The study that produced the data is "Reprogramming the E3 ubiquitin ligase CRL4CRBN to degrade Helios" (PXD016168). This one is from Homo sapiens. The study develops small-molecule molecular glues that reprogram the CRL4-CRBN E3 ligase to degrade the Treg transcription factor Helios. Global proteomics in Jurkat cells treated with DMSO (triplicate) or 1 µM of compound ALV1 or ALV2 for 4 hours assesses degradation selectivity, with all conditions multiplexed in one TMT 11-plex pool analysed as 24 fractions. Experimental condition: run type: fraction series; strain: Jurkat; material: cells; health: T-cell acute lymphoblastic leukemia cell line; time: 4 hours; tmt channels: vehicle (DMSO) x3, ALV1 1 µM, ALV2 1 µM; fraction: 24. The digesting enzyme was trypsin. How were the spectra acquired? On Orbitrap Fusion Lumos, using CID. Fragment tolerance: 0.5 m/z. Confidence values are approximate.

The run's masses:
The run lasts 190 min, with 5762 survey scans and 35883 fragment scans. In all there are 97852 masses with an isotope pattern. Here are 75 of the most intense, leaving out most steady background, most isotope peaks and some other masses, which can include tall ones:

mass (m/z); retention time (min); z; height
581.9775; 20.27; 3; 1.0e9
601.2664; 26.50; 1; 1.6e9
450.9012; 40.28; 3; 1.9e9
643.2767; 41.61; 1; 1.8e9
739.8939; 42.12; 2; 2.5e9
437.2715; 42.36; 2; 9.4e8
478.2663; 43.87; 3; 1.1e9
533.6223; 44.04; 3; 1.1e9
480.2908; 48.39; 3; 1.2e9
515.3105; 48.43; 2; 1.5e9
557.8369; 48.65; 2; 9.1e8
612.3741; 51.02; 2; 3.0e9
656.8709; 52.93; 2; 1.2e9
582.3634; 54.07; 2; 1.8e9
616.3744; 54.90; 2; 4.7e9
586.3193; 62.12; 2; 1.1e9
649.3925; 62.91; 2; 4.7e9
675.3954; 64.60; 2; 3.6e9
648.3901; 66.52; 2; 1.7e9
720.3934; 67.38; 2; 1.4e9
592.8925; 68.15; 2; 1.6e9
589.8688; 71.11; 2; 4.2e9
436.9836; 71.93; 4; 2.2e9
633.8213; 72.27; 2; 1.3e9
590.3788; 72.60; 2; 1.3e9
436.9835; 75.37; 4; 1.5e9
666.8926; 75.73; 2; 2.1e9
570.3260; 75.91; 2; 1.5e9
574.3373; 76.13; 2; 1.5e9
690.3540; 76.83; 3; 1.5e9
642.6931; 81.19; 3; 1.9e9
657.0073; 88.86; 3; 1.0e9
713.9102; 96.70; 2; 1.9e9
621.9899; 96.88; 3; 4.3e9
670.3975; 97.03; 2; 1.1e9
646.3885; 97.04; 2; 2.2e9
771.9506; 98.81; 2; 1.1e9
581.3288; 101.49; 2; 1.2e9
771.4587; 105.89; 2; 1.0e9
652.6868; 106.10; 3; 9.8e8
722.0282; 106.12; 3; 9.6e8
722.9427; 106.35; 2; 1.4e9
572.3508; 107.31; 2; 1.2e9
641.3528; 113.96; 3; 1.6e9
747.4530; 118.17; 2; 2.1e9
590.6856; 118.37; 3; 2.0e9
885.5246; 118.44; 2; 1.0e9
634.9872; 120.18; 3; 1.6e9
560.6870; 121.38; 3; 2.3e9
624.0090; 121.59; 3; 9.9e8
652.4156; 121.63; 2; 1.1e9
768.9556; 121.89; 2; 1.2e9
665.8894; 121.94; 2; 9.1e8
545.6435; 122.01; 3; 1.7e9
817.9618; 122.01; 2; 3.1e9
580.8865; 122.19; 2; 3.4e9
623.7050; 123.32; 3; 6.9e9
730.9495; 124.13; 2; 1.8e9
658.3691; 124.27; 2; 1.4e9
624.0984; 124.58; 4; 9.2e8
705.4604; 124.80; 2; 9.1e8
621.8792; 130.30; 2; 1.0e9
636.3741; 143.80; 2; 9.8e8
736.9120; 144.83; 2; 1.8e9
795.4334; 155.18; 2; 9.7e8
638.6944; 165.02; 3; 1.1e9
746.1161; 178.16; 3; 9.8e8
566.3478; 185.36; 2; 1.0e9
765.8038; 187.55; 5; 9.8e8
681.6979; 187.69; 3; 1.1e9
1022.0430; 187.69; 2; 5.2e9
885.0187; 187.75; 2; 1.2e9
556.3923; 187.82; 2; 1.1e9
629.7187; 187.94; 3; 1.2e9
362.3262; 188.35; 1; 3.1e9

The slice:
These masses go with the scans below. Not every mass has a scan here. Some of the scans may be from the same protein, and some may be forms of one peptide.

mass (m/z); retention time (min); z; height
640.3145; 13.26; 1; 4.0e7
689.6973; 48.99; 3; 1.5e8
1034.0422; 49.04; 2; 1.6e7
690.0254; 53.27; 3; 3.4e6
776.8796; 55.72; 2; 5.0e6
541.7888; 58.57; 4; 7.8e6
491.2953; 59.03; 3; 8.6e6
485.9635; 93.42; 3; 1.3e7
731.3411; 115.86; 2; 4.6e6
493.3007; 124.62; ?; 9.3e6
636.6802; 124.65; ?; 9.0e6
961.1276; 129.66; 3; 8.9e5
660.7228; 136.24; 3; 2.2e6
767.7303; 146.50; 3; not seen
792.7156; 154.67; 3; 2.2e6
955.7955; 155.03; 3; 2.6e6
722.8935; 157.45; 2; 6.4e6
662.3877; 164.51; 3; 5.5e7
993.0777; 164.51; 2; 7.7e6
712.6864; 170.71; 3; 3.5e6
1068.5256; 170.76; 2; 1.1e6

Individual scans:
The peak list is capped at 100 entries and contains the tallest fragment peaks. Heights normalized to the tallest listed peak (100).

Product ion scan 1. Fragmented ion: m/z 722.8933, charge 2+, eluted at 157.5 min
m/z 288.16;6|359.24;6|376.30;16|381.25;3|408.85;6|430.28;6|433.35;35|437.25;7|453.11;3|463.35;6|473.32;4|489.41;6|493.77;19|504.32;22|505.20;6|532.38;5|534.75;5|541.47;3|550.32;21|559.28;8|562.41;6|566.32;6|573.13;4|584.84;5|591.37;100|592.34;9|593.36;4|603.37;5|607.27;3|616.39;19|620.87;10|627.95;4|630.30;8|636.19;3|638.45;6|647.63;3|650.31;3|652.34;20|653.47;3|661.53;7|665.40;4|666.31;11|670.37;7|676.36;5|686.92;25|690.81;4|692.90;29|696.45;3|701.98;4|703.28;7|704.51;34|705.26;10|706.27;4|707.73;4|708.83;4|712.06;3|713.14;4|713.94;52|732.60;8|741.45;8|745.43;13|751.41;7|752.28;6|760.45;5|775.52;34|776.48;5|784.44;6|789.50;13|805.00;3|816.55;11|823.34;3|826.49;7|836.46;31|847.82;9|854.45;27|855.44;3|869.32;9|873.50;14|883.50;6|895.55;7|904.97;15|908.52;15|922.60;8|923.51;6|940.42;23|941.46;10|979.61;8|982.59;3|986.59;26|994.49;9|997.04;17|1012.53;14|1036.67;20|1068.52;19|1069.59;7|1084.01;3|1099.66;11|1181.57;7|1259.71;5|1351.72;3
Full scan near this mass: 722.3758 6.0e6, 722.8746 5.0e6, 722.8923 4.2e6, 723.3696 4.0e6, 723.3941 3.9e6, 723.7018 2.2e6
What each peak is:
359.24  y1-NH3+
376.30  y1+
381.25  a4+
433.35  y2+
504.32  y3+
591.37  y4+
592.34  y4+ isotope
620.87  y11++
652.34  b7-H2O+
653.47  b7-H2O+ isotope
670.37  b7+
704.51  y5+
713.94  prec-H2O++
741.45  b8+
775.52  y6+
776.48  y6+ isotope
826.49  a9+
836.46  b9-H2O+
854.45  b9+
855.44  b9+ isotope
922.60  y7+
979.61  y8+
994.49  b11-H2O+
1012.53  b11+
1036.67  y9+
Rank 1: GFGFGGFAISAGK(tmt)
Confidence in the match: 99%

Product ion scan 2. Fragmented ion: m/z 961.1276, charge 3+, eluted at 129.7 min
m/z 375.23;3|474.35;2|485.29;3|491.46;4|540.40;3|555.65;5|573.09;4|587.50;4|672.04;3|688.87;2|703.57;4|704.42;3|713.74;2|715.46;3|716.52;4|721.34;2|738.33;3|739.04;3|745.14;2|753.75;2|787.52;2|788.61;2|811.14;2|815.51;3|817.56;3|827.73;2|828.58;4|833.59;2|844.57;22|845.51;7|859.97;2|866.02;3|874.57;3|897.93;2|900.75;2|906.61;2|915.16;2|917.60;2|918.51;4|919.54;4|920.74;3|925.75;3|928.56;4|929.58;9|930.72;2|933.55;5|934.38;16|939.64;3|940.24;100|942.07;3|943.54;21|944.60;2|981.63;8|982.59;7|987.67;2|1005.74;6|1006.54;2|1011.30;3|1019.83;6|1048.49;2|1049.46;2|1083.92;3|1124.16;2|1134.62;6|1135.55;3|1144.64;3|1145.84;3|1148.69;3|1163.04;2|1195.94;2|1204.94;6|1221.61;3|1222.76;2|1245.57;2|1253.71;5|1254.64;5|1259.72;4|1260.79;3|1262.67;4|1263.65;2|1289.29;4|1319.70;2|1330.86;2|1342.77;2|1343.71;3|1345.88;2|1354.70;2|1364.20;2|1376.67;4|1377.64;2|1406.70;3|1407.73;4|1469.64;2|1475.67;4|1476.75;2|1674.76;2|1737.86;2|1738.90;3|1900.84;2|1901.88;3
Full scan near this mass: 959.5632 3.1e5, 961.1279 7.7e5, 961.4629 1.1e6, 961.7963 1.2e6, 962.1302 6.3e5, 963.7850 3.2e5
What each peak is:
375.23  y3+
474.35  y4+
491.46  y9++
540.40  b2+
587.50  y5+
703.57  b3+
716.52  y6+
787.52  y7+
817.56  b4+
844.57  y8+
845.51  y8+ isotope
874.57  y15++
918.51  b5+
981.63  y9+
1134.62  b7+
1135.55  b7+ isotope
1144.64  y10+
1259.72  y11+
1260.79  y11+ isotope
1262.67  b8+
1263.65  b8+ isotope
1376.67  b9+
1377.64  b9+ isotope
1406.70  y12+
1737.86  b12+
Rank 1: (tmt)-FYYNTSEQNVM(ox)DYHGAEIVSLR
Confidence in the match: 99%

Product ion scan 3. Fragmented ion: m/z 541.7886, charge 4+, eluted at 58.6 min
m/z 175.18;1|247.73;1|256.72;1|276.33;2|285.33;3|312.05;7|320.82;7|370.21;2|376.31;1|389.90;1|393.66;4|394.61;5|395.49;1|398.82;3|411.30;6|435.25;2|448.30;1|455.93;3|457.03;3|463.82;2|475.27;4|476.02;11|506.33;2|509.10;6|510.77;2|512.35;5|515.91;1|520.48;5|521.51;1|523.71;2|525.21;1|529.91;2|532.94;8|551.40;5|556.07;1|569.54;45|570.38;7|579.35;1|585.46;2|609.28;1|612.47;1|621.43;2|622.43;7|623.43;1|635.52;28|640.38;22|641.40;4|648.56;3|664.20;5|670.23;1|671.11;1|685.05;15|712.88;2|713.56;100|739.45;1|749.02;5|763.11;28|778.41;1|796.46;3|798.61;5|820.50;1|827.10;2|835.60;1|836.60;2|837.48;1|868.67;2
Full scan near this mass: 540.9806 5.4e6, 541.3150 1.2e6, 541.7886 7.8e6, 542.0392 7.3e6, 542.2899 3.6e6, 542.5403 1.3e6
What each peak is:
285.33  y5++
320.82  y6++
398.82  y8++
411.30  y3+
435.25  b6++
463.82  b7++
512.35  y4+
551.40  y5-H2O+
569.54  y5+
570.38  y5+ isotope
622.43  y6-H2O+
623.43  y6-H2O+ isotope
635.52  b10++ or b4+
640.38  y6+
641.40  y6+ isotope
648.56  y13++
685.05  b11++
713.56  b12++
763.11  b13++
796.46  y8+
798.61  b14++
827.10  b15++
Rank 1: (tmt)-C(cam)ASSPHGLVMVGVAGTVHR
Confidence in the match: 99%

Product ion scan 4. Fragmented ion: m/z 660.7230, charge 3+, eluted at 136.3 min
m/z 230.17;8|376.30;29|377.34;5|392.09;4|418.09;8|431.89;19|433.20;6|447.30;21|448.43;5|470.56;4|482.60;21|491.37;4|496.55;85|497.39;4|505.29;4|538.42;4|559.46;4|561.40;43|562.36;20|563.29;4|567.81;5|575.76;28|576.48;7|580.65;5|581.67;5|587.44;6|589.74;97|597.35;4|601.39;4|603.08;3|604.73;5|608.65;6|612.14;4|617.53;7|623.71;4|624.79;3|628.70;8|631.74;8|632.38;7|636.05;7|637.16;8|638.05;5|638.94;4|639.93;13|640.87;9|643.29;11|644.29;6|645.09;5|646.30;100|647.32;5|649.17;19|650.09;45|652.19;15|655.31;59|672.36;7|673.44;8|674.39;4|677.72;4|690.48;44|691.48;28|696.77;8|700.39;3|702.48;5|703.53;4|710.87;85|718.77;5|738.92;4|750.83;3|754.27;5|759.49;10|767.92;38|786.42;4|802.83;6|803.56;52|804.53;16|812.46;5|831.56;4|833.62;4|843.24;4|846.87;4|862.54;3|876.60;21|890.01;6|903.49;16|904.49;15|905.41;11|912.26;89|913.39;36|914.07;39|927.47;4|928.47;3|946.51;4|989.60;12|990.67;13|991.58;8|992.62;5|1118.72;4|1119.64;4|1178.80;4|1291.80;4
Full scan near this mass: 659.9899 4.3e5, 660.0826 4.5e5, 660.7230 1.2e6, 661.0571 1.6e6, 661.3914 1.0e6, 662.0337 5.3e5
What each peak is:
376.30  y1+
377.34  y1+ isotope
431.89  b3++
447.30  y2+
448.43  y2+ isotope
496.55  b4++
559.46  a1+
561.40  y3+
562.36  y3+ isotope
587.44  b1+
589.74  b5++
646.30  b6++
673.44  y4-NH3+
674.39  y4-NH3+ isotope
690.48  y4+
710.87  b7++
767.92  b8++
803.56  y5+
804.53  y5+ isotope
862.54  b3+
989.60  y6+
1118.72  y7+
Rank 1: (tmt)-K(tmt)FQEWLENAK(tmt)
Confidence in the match: 99%

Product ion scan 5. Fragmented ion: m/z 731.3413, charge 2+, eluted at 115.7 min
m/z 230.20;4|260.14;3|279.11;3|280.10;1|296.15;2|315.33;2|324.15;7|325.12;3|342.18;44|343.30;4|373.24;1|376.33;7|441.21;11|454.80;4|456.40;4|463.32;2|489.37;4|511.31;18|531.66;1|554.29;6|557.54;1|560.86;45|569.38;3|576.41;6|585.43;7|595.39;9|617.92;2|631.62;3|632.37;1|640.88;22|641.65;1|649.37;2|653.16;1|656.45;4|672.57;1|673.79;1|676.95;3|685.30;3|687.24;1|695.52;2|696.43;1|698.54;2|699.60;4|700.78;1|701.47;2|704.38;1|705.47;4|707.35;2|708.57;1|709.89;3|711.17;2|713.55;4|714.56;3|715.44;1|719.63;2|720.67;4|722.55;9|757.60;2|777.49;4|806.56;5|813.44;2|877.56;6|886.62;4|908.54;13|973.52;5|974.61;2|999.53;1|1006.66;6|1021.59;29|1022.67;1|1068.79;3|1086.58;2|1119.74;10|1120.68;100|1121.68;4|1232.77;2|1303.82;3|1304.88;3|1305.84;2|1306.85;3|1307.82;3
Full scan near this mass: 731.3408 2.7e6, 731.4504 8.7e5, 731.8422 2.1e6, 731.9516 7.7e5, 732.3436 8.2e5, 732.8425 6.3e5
What each peak is:
324.15  y2-H2O+
342.18  y2+
441.21  y3+
489.37  b3+
554.29  y4+
685.30  y5+
722.55  prec-H2O++
777.49  b5+
908.54  b6+
973.52  y7+
974.61  y7+ isotope
1021.59  b7+
1022.67  b7+ isotope
1120.68  b8+
1121.68  b8+ isotope
Rank 1: (tmt)-STAC(cam)QMLVC(cam)Y
Confidence in the match: 99%

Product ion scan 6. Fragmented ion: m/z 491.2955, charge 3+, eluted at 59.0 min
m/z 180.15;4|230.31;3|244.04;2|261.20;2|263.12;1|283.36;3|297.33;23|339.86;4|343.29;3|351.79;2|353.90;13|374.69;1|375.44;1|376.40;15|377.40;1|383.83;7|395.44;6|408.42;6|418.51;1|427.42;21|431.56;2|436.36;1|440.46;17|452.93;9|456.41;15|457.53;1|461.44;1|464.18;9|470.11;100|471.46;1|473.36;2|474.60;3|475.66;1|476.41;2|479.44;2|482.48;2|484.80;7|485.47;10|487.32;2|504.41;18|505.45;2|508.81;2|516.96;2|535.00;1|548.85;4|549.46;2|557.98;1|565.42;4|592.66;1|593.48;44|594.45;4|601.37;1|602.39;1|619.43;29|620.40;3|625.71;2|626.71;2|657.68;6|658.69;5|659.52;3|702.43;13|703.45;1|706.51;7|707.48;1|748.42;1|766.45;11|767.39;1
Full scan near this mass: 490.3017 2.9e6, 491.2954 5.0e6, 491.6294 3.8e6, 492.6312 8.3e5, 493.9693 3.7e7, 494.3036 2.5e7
What each peak is:
297.33  b3++
343.29  b1+
353.90  b4++
376.40  y1+
377.40  y1+ isotope
383.83  y4++
427.42  b5++
440.46  y5++
456.41  b2+
457.53  b2+ isotope
484.80  b6++
504.41  y2+
505.45  y2+ isotope
548.85  b7++
593.48  b3+
594.45  b3+ isotope
619.43  y3+
620.40  y3+ isotope
706.51  b4+
707.48  b4+ isotope
766.45  y4+
767.39  y4+ isotope
Rank 1: (tmt)-LIHIM(ox)DQK(tmt)
Confidence in the match: 99%

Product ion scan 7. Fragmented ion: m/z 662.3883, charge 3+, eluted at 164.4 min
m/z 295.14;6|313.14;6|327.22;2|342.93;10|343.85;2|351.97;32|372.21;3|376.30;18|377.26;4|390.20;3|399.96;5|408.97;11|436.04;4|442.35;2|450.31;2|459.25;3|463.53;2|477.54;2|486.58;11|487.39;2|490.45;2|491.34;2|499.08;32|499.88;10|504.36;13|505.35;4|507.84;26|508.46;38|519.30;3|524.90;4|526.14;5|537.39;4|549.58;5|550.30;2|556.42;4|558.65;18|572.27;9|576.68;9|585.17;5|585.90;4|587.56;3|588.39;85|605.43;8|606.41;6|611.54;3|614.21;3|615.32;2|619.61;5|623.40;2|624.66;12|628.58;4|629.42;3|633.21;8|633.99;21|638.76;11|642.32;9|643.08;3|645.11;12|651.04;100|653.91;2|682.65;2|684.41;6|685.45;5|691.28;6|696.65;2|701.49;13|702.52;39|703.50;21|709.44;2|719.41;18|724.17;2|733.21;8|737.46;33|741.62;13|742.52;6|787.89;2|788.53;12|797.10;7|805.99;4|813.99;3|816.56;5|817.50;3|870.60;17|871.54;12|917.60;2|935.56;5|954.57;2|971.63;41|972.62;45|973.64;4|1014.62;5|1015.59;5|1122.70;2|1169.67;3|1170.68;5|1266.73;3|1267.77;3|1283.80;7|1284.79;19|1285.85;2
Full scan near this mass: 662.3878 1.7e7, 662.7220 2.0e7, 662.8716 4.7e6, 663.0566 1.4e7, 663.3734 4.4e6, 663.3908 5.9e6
What each peak is:
351.97  y4++
376.30  y1+
377.26  y1+ isotope
408.97  y5++
442.35  b2+
486.58  b6++
499.08  y7-H2O++
504.36  y2+
505.35  y2+ isotope
507.84  y7++
558.65  y8++
576.68  b8-H2O++
588.39  y3-NH3+
605.43  y3+
628.58  b3+
642.32  b9++
702.52  y4+
703.50  y4+ isotope
741.62  b4+ or b11++
816.56  y5+
870.60  b5+
871.54  b5+ isotope
917.60  y6+
971.63  b6+
1014.62  y7+
1169.67  b8+
1283.80  b9+
Rank 1: (tmt)-LVWIETPTNPTQK(tmt)
Confidence in the match: 99%

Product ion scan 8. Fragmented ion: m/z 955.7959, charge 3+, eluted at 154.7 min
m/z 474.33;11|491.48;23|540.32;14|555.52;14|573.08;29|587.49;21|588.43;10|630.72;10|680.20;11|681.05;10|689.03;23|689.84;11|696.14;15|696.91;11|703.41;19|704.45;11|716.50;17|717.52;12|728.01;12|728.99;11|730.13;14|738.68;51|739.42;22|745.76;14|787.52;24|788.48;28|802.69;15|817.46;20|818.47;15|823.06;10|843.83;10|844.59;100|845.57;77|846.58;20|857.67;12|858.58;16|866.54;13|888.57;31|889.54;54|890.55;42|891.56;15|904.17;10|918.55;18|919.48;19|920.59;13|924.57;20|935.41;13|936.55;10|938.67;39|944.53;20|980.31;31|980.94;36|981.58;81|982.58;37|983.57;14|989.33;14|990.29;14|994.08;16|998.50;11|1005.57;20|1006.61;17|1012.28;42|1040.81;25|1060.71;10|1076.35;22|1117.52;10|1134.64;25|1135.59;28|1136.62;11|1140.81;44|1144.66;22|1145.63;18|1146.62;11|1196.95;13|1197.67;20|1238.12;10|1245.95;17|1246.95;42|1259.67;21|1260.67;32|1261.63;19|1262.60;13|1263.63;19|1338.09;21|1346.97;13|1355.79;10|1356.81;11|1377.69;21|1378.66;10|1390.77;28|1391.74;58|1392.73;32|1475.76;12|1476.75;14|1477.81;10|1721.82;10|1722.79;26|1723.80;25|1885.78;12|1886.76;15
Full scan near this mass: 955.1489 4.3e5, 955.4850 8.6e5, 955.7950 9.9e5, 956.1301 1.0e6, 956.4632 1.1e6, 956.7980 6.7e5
Relative to scan 2, this peptide measures about 16.00 Da lighter. Shared peaks include that scan's y4+, y5+, y6+, y7+, y8+, y9+, y10+ and y11+. Moved by the same mass, divided by the ion's charge: scan 2's b12+ to 1721.82, y12+ to 1390.77, y15++ to 866.54.
What each peak is:
474.33  y4+
491.48  y9++ or y13-H2O+++
540.32  b2+
573.08  y10++
587.49  y5+
588.43  y5+ isotope
630.72  y11++
696.14  y12++
703.41  b3+
704.45  b3+ isotope
716.50  y6+
738.68  b10++
745.76  y13++
787.52  y7+
802.69  y14++
817.46  b4+
844.59  y8+
866.54  y15++
918.55  b5+
981.58  y9+
982.58  y9+ isotope
1005.57  b6+
1117.52  b7-NH3+
1134.64  b7+
1144.66  y10+
1145.63  y10+ isotope
1196.95  b18++
1259.67  y11+
1390.77  y12+
1475.76  b10+
1721.82  b12+
Rank 1: (tmt)-FYYNTSEQNVMDYHGAEIVSLR
Confidence in the match: 99%

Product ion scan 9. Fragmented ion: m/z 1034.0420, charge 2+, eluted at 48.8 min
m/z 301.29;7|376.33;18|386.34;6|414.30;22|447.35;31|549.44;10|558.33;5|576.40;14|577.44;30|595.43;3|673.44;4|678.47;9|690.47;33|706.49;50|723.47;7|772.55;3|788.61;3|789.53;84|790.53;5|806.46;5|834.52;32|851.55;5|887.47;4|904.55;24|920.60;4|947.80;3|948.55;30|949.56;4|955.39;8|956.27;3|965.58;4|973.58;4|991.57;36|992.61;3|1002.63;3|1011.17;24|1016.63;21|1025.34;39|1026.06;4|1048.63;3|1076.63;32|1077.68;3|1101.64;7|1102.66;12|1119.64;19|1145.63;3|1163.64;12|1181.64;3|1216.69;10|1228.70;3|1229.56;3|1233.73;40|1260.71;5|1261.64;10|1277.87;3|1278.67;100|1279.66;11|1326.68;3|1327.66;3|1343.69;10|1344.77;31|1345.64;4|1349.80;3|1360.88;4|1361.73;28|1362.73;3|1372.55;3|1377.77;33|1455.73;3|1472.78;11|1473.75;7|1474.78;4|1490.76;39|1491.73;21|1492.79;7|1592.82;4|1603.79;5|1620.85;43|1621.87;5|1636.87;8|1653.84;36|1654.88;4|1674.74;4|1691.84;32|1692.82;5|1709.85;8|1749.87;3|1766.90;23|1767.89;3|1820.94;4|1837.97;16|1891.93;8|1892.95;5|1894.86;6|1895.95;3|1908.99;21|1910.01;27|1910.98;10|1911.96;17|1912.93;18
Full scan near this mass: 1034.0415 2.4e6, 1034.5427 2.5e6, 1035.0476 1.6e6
What each peak is:
301.29  b1+
376.33  y1+
386.34  a2+
414.30  b2+
447.35  y2+
549.44  a3+
558.33  y3-H2O+
576.40  y3+
577.44  b3+
673.44  y4-NH3+
678.47  a4+
690.47  y4+
706.49  b4+
772.55  y5-NH3+
789.53  y5+
790.53  y5+ isotope
806.46  a5+
834.52  b5+
887.47  y6-NH3+
904.55  y6+
920.60  a6+
948.55  b6+
949.56  b6+ isotope
973.58  y7-H2O+
991.57  y7+
992.61  y7+ isotope
1025.34  prec-H2O++
1048.63  a7+
1076.63  b7+
1077.68  b7+ isotope
1101.64  y8-H2O+
1102.66  y8-NH3+
1119.64  y8+
1145.63  b8-H2O+
1163.64  b8+
1216.69  y9-NH3+
1233.73  y9+
1260.71  b9-H2O+
1261.64  b9-NH3+
1278.67  b9+
1279.66  b9+ isotope
1343.69  y10-H2O+
1349.80  a10+
1361.73  y10+
1362.73  y10+ isotope
1377.77  b10+
1472.78  y11-H2O+
1490.76  y11+
1592.82  a12+
1603.79  b12-NH3+
1620.85  b12+
1621.87  b12+ isotope
1636.87  y12-NH3+
1653.84  y12+
1654.88  y12+ isotope
1674.74  b13-NH3+
1691.84  b13+
1692.82  b13+ isotope
1749.87  y13-NH3+
1766.90  y13+
1767.89  y13+ isotope
Rank 1: (tmt)-ALYEQNQSDVNEAK(tmt)
Confidence in the match: 99%

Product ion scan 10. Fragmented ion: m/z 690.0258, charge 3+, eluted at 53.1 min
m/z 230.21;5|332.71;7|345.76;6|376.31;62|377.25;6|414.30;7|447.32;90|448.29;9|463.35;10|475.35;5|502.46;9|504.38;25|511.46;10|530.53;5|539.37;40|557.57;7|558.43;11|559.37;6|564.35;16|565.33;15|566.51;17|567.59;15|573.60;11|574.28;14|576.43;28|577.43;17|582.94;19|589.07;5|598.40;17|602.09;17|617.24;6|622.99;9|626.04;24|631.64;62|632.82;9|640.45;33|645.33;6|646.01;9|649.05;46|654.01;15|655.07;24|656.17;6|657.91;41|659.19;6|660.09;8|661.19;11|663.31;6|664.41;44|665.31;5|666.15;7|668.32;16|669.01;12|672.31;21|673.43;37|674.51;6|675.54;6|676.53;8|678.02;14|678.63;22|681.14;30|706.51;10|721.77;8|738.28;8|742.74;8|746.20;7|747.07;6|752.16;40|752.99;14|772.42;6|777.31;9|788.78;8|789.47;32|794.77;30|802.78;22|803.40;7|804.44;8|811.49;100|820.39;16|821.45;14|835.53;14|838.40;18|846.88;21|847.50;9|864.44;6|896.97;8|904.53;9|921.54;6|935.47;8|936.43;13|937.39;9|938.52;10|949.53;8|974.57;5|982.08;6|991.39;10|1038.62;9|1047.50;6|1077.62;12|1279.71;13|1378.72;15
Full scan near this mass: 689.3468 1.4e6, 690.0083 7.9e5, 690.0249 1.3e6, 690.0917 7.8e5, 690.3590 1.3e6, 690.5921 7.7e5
Compared with scan 9, the neutral mass is about 0.99 Da heavier. Recurring here: scan 9's b2+, b4+, y1+, y2+, y3+, y5+, y6+ and y7+.
What each peak is:
345.76  y4++
376.31  y1+
377.25  y1+ isotope
414.30  b2+
447.32  y2+
448.29  y2+ isotope
539.37  b7++
558.43  y3-H2O+
576.43  y3+
582.94  b8++
617.24  y9++
631.64  b9-H2O++
640.45  b9++
672.31  y4-H2O+
706.51  b4+
772.42  y5-NH3+
789.47  y5+
811.49  b12++
835.53  b5+
846.88  b13++
904.53  y6+
921.54  a6+
949.53  b6+
974.57  y7-NH3+
991.39  y7+
1077.62  b7+
1279.71  b9+
1378.72  b10+
Rank 1: (tmt)-ALYEQ(deam)NQSDVNEAK(tmt)
Confidence in the match: 95%

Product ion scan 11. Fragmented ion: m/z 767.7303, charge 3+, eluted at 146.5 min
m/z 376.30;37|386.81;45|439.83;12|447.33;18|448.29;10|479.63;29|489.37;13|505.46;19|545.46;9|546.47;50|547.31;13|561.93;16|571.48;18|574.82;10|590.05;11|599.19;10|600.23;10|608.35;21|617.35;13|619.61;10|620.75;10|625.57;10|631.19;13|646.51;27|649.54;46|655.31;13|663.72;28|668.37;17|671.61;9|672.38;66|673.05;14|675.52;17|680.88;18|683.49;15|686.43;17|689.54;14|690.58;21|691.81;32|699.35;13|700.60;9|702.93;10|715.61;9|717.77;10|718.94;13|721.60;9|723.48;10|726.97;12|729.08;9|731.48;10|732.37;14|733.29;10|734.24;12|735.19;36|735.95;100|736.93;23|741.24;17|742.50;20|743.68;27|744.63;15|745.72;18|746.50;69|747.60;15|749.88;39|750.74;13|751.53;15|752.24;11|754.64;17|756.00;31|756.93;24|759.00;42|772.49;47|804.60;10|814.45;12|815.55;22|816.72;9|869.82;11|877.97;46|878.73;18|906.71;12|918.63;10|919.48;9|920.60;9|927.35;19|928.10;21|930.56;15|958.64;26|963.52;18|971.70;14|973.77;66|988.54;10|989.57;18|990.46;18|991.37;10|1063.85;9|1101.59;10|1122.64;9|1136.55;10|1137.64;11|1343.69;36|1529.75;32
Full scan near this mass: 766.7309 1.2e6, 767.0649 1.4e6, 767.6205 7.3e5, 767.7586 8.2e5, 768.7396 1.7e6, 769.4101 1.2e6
What each peak is:
376.30  y1+
386.81  y5++
489.37  y2+
546.47  y3+
547.31  y3+ isotope
571.48  b3+
608.35  b9++
672.38  b10++
675.52  y4+
686.43  b4+ or y10++
772.49  y5+
815.55  b5+
816.72  b5+ isotope
930.56  b6+
958.64  y6+
963.52  b15++
1101.59  b8+
1343.69  b10+
1529.75  b11+
Rank 1: (tmt)-N(deam)LIDEDGNNQWPEGLK(tmt)
Confidence in the match: 95%

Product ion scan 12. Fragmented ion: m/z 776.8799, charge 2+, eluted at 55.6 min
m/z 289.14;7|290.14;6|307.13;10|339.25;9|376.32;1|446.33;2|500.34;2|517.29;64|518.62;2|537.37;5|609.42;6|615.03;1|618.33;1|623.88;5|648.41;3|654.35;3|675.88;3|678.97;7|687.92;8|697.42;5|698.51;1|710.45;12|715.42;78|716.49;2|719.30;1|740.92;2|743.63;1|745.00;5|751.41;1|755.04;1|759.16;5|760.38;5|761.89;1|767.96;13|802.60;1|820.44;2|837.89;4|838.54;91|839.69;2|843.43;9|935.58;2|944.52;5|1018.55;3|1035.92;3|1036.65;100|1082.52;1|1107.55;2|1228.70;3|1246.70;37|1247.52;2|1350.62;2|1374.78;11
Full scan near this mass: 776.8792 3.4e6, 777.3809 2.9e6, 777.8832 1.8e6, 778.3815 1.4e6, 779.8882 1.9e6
What each peak is:
307.13  y2+
446.33  b2+
517.29  y4+
609.42  b3+
697.42  y6-H2O+
698.51  y6-H2O+ isotope
710.45  b4+
715.42  y6+
716.49  y6+ isotope
767.96  prec-H2O++
820.44  b5-H2O+
838.54  b5+
839.69  b5+ isotope
843.43  y7+
935.58  b6+
944.52  y8+
1018.55  b7-H2O+
1036.65  b7+
1107.55  y9+
1228.70  b9-H2O+
1246.70  b9+
1247.52  b9+ isotope
1374.78  b10+
Rank 1: (tmt)-SEYTQPTPIQC(cam)
Confidence in the match: 99%

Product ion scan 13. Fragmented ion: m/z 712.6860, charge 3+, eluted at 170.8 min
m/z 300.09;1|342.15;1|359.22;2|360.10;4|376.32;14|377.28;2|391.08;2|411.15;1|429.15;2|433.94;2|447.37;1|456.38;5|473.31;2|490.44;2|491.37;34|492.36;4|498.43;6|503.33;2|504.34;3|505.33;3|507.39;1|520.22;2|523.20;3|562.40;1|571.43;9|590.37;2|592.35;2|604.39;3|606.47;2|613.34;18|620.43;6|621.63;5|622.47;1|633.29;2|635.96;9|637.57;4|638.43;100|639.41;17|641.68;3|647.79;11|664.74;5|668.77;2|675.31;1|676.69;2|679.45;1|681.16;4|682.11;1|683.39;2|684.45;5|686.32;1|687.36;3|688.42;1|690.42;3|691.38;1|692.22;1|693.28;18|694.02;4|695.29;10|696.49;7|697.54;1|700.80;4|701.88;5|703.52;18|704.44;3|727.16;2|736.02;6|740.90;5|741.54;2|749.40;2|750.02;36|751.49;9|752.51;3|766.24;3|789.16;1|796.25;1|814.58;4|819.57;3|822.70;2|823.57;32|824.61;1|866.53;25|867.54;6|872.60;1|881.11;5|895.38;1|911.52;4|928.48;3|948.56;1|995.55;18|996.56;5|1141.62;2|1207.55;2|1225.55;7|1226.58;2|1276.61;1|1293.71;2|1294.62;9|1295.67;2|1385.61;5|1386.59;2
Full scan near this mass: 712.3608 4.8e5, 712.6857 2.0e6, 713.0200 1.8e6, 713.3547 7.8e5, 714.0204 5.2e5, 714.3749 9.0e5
What each peak is:
376.32  y1+
377.28  y1+ isotope
456.38  y5++
491.37  y2+
492.36  y2+ isotope
498.43  b6++
571.43  y7++
590.37  b3+
604.39  b8-H2O++
613.34  b8++
620.43  y3-H2O+
635.96  y8++
638.43  y3+
639.41  y3+ isotope
693.28  b9++
703.52  b4+
704.44  b4+ isotope
740.90  b10-H2O++
750.02  b10++
751.49  y4+
752.51  y4+ isotope
823.57  b11++
866.53  b5+
867.54  b5+ isotope
881.11  b12++
911.52  y5+
995.55  b6+
996.56  b6+ isotope
1141.62  y7+
1207.55  b8-H2O+
1225.55  b8+
1226.58  b8+ isotope
1385.61  b9+
1386.59  b9+ isotope
Rank 1: (tmt)-LC(cam)SLYEN(deam)DC(cam)IFDK(tmt)
Confidence in the match: 95%

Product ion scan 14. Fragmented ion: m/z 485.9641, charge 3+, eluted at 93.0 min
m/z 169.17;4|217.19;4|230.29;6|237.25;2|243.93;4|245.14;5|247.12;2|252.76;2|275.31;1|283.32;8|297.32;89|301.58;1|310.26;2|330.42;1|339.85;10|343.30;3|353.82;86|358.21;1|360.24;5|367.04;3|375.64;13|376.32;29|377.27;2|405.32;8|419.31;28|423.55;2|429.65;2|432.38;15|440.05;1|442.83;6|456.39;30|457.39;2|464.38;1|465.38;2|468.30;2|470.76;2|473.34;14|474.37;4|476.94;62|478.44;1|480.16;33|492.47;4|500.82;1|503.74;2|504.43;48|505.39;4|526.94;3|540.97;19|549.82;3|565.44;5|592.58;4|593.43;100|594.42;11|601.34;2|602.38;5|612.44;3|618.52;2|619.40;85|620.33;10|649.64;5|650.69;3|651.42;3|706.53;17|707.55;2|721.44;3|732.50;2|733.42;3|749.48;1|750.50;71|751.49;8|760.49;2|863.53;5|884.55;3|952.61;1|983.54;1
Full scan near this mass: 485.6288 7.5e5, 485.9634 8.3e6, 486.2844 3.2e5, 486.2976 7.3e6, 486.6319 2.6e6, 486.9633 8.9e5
Against scan 6, the neutral mass is about 15.99 Da lighter. The peaks in common include scan 6's b2+, b3+, b3++, b4+, b4++, y1+, y2+ and y3+. Moved by the same mass, divided by the ion's charge: that scan's b5++ to 419.31, b6++ to 476.94, b7++ to 540.97, y4+ to 750.50, y4++ to 375.64.
What each peak is:
252.76  y2++
297.32  b3++
310.26  y3++
343.30  b1+
353.82  b4++
375.64  y4++
376.32  y1+
377.27  y1+ isotope
419.31  b5++
432.38  y5++
456.39  b2+
457.39  b2+ isotope
476.94  b6++
480.16  prec-H2O+++
504.43  y2+
505.39  y2+ isotope
540.97  b7++
565.44  a3+
593.43  b3+
594.42  b3+ isotope
601.34  y3-H2O+
602.38  y3-NH3+
619.40  y3+
620.33  y3+ isotope
706.53  b4+
707.55  b4+ isotope
733.42  y4-NH3+
750.50  y4+
751.49  y4+ isotope
863.53  y5+
952.61  b6+
Rank 1: (tmt)-LIHIMDQK(tmt)
Confidence in the match: 99%

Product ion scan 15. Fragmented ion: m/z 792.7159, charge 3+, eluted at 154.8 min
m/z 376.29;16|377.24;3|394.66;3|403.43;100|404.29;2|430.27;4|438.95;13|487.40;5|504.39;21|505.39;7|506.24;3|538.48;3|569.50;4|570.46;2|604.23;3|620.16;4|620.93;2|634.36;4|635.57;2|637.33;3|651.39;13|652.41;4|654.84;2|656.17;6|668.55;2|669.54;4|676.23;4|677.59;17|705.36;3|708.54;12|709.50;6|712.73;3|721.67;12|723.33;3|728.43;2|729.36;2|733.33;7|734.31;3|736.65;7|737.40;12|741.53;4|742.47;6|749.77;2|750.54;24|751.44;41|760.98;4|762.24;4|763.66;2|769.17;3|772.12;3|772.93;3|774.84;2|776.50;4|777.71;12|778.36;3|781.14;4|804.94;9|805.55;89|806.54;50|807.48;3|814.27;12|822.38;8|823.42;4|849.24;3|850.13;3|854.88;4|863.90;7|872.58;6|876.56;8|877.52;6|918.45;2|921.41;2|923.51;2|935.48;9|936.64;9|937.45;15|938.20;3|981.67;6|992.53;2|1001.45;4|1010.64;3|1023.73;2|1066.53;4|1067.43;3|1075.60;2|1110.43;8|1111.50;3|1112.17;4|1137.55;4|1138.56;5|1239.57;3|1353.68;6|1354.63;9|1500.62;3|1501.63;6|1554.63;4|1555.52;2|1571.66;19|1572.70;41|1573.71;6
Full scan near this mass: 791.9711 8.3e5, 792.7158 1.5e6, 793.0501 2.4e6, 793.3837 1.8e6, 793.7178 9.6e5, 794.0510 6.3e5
What each peak is:
376.29  y1+
377.24  y1+ isotope
403.43  y5++
438.95  y6++
504.39  y2+
505.39  y2+ isotope
651.39  y3+ or b6+
677.59  b13++
708.54  y4+
709.50  y4+ isotope
721.67  y11++
750.54  b7+
777.71  b15-H2O++
804.94  y13-H2O++
805.55  y5+
806.54  y5+ isotope
814.27  y13++
876.56  y6+
918.45  b9-NH3+
935.48  b9+
1023.73  y7+
1066.53  b10+
1067.43  b10+ isotope
1137.55  b11+
1138.56  y8+
1239.57  y9+
1353.68  b13+
1500.62  b14+
1571.66  b15+
Rank 1: YAAC(cam)NAVGQMATDFAPGFQK(tmt)
Confidence in the match: 99%

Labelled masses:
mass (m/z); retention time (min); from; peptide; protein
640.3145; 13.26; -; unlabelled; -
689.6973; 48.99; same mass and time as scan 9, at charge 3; (tmt)-ALYEQNQSDVNEAK(tmt); GINS1
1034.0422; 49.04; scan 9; (tmt)-ALYEQNQSDVNEAK(tmt); GINS1
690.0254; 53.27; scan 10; (tmt)-ALYEQ(deam)NQSDVNEAK(tmt); GINS1
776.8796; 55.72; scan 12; (tmt)-SEYTQPTPIQC(cam); DDX42
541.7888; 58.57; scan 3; (tmt)-C(cam)ASSPHGLVMVGVAGTVHR; C3orf38
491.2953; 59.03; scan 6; (tmt)-LIHIM(ox)DQK(tmt); DDX42
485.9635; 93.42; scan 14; (tmt)-LIHIMDQK(tmt); DDX42
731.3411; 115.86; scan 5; (tmt)-STAC(cam)QMLVC(cam)Y; IPO5
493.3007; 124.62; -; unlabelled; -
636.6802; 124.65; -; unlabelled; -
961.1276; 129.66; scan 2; (tmt)-FYYNTSEQNVM(ox)DYHGAEIVSLR; C3orf38
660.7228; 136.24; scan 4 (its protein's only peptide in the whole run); (tmt)-K(tmt)FQEWLENAK(tmt); CCDC34 (rests on one peptide)
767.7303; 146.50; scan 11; (tmt)-N(deam)LIDEDGNNQWPEGLK(tmt); IPO5
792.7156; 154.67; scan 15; YAAC(cam)NAVGQMATDFAPGFQK(tmt); IPO5
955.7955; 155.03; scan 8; (tmt)-FYYNTSEQNVMDYHGAEIVSLR; C3orf38
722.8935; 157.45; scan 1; GFGFGGFAISAGK(tmt); DDX42
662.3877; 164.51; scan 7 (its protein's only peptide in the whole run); (tmt)-LVWIETPTNPTQK(tmt); CTH (rests on one peptide)
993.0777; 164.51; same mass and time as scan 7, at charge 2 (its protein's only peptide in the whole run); (tmt)-LVWIETPTNPTQK(tmt); CTH (rests on one peptide)
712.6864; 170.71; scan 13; (tmt)-LC(cam)SLYEN(deam)DC(cam)IFDK(tmt); PPP2R2A (or a close relative)
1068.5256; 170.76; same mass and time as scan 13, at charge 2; (tmt)-LC(cam)SLYEN(deam)DC(cam)IFDK(tmt); PPP2R2A (or a close relative)

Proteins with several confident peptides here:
- Scans 1, 6, 12 and 14: 3 peptides of ATP-dependent RNA helicase DDX42 (DDX42, Q86XP3). These scans cover residues 13-25, 271-281 and 312-319 of its 938 residues.
- Scans 2, 3 and 8: 2 peptides of Uncharacterized protein C3orf38 (C3orf38, Q5JPI3). These scans cover residues 180-201 and 224-242 of its 329 residues.
- Scans 5, 11 and 15: 3 peptides of Importin-5 (IPO5, O00410). These scans cover residues 119-134, 417-436 and 679-688 of its 1097 residues.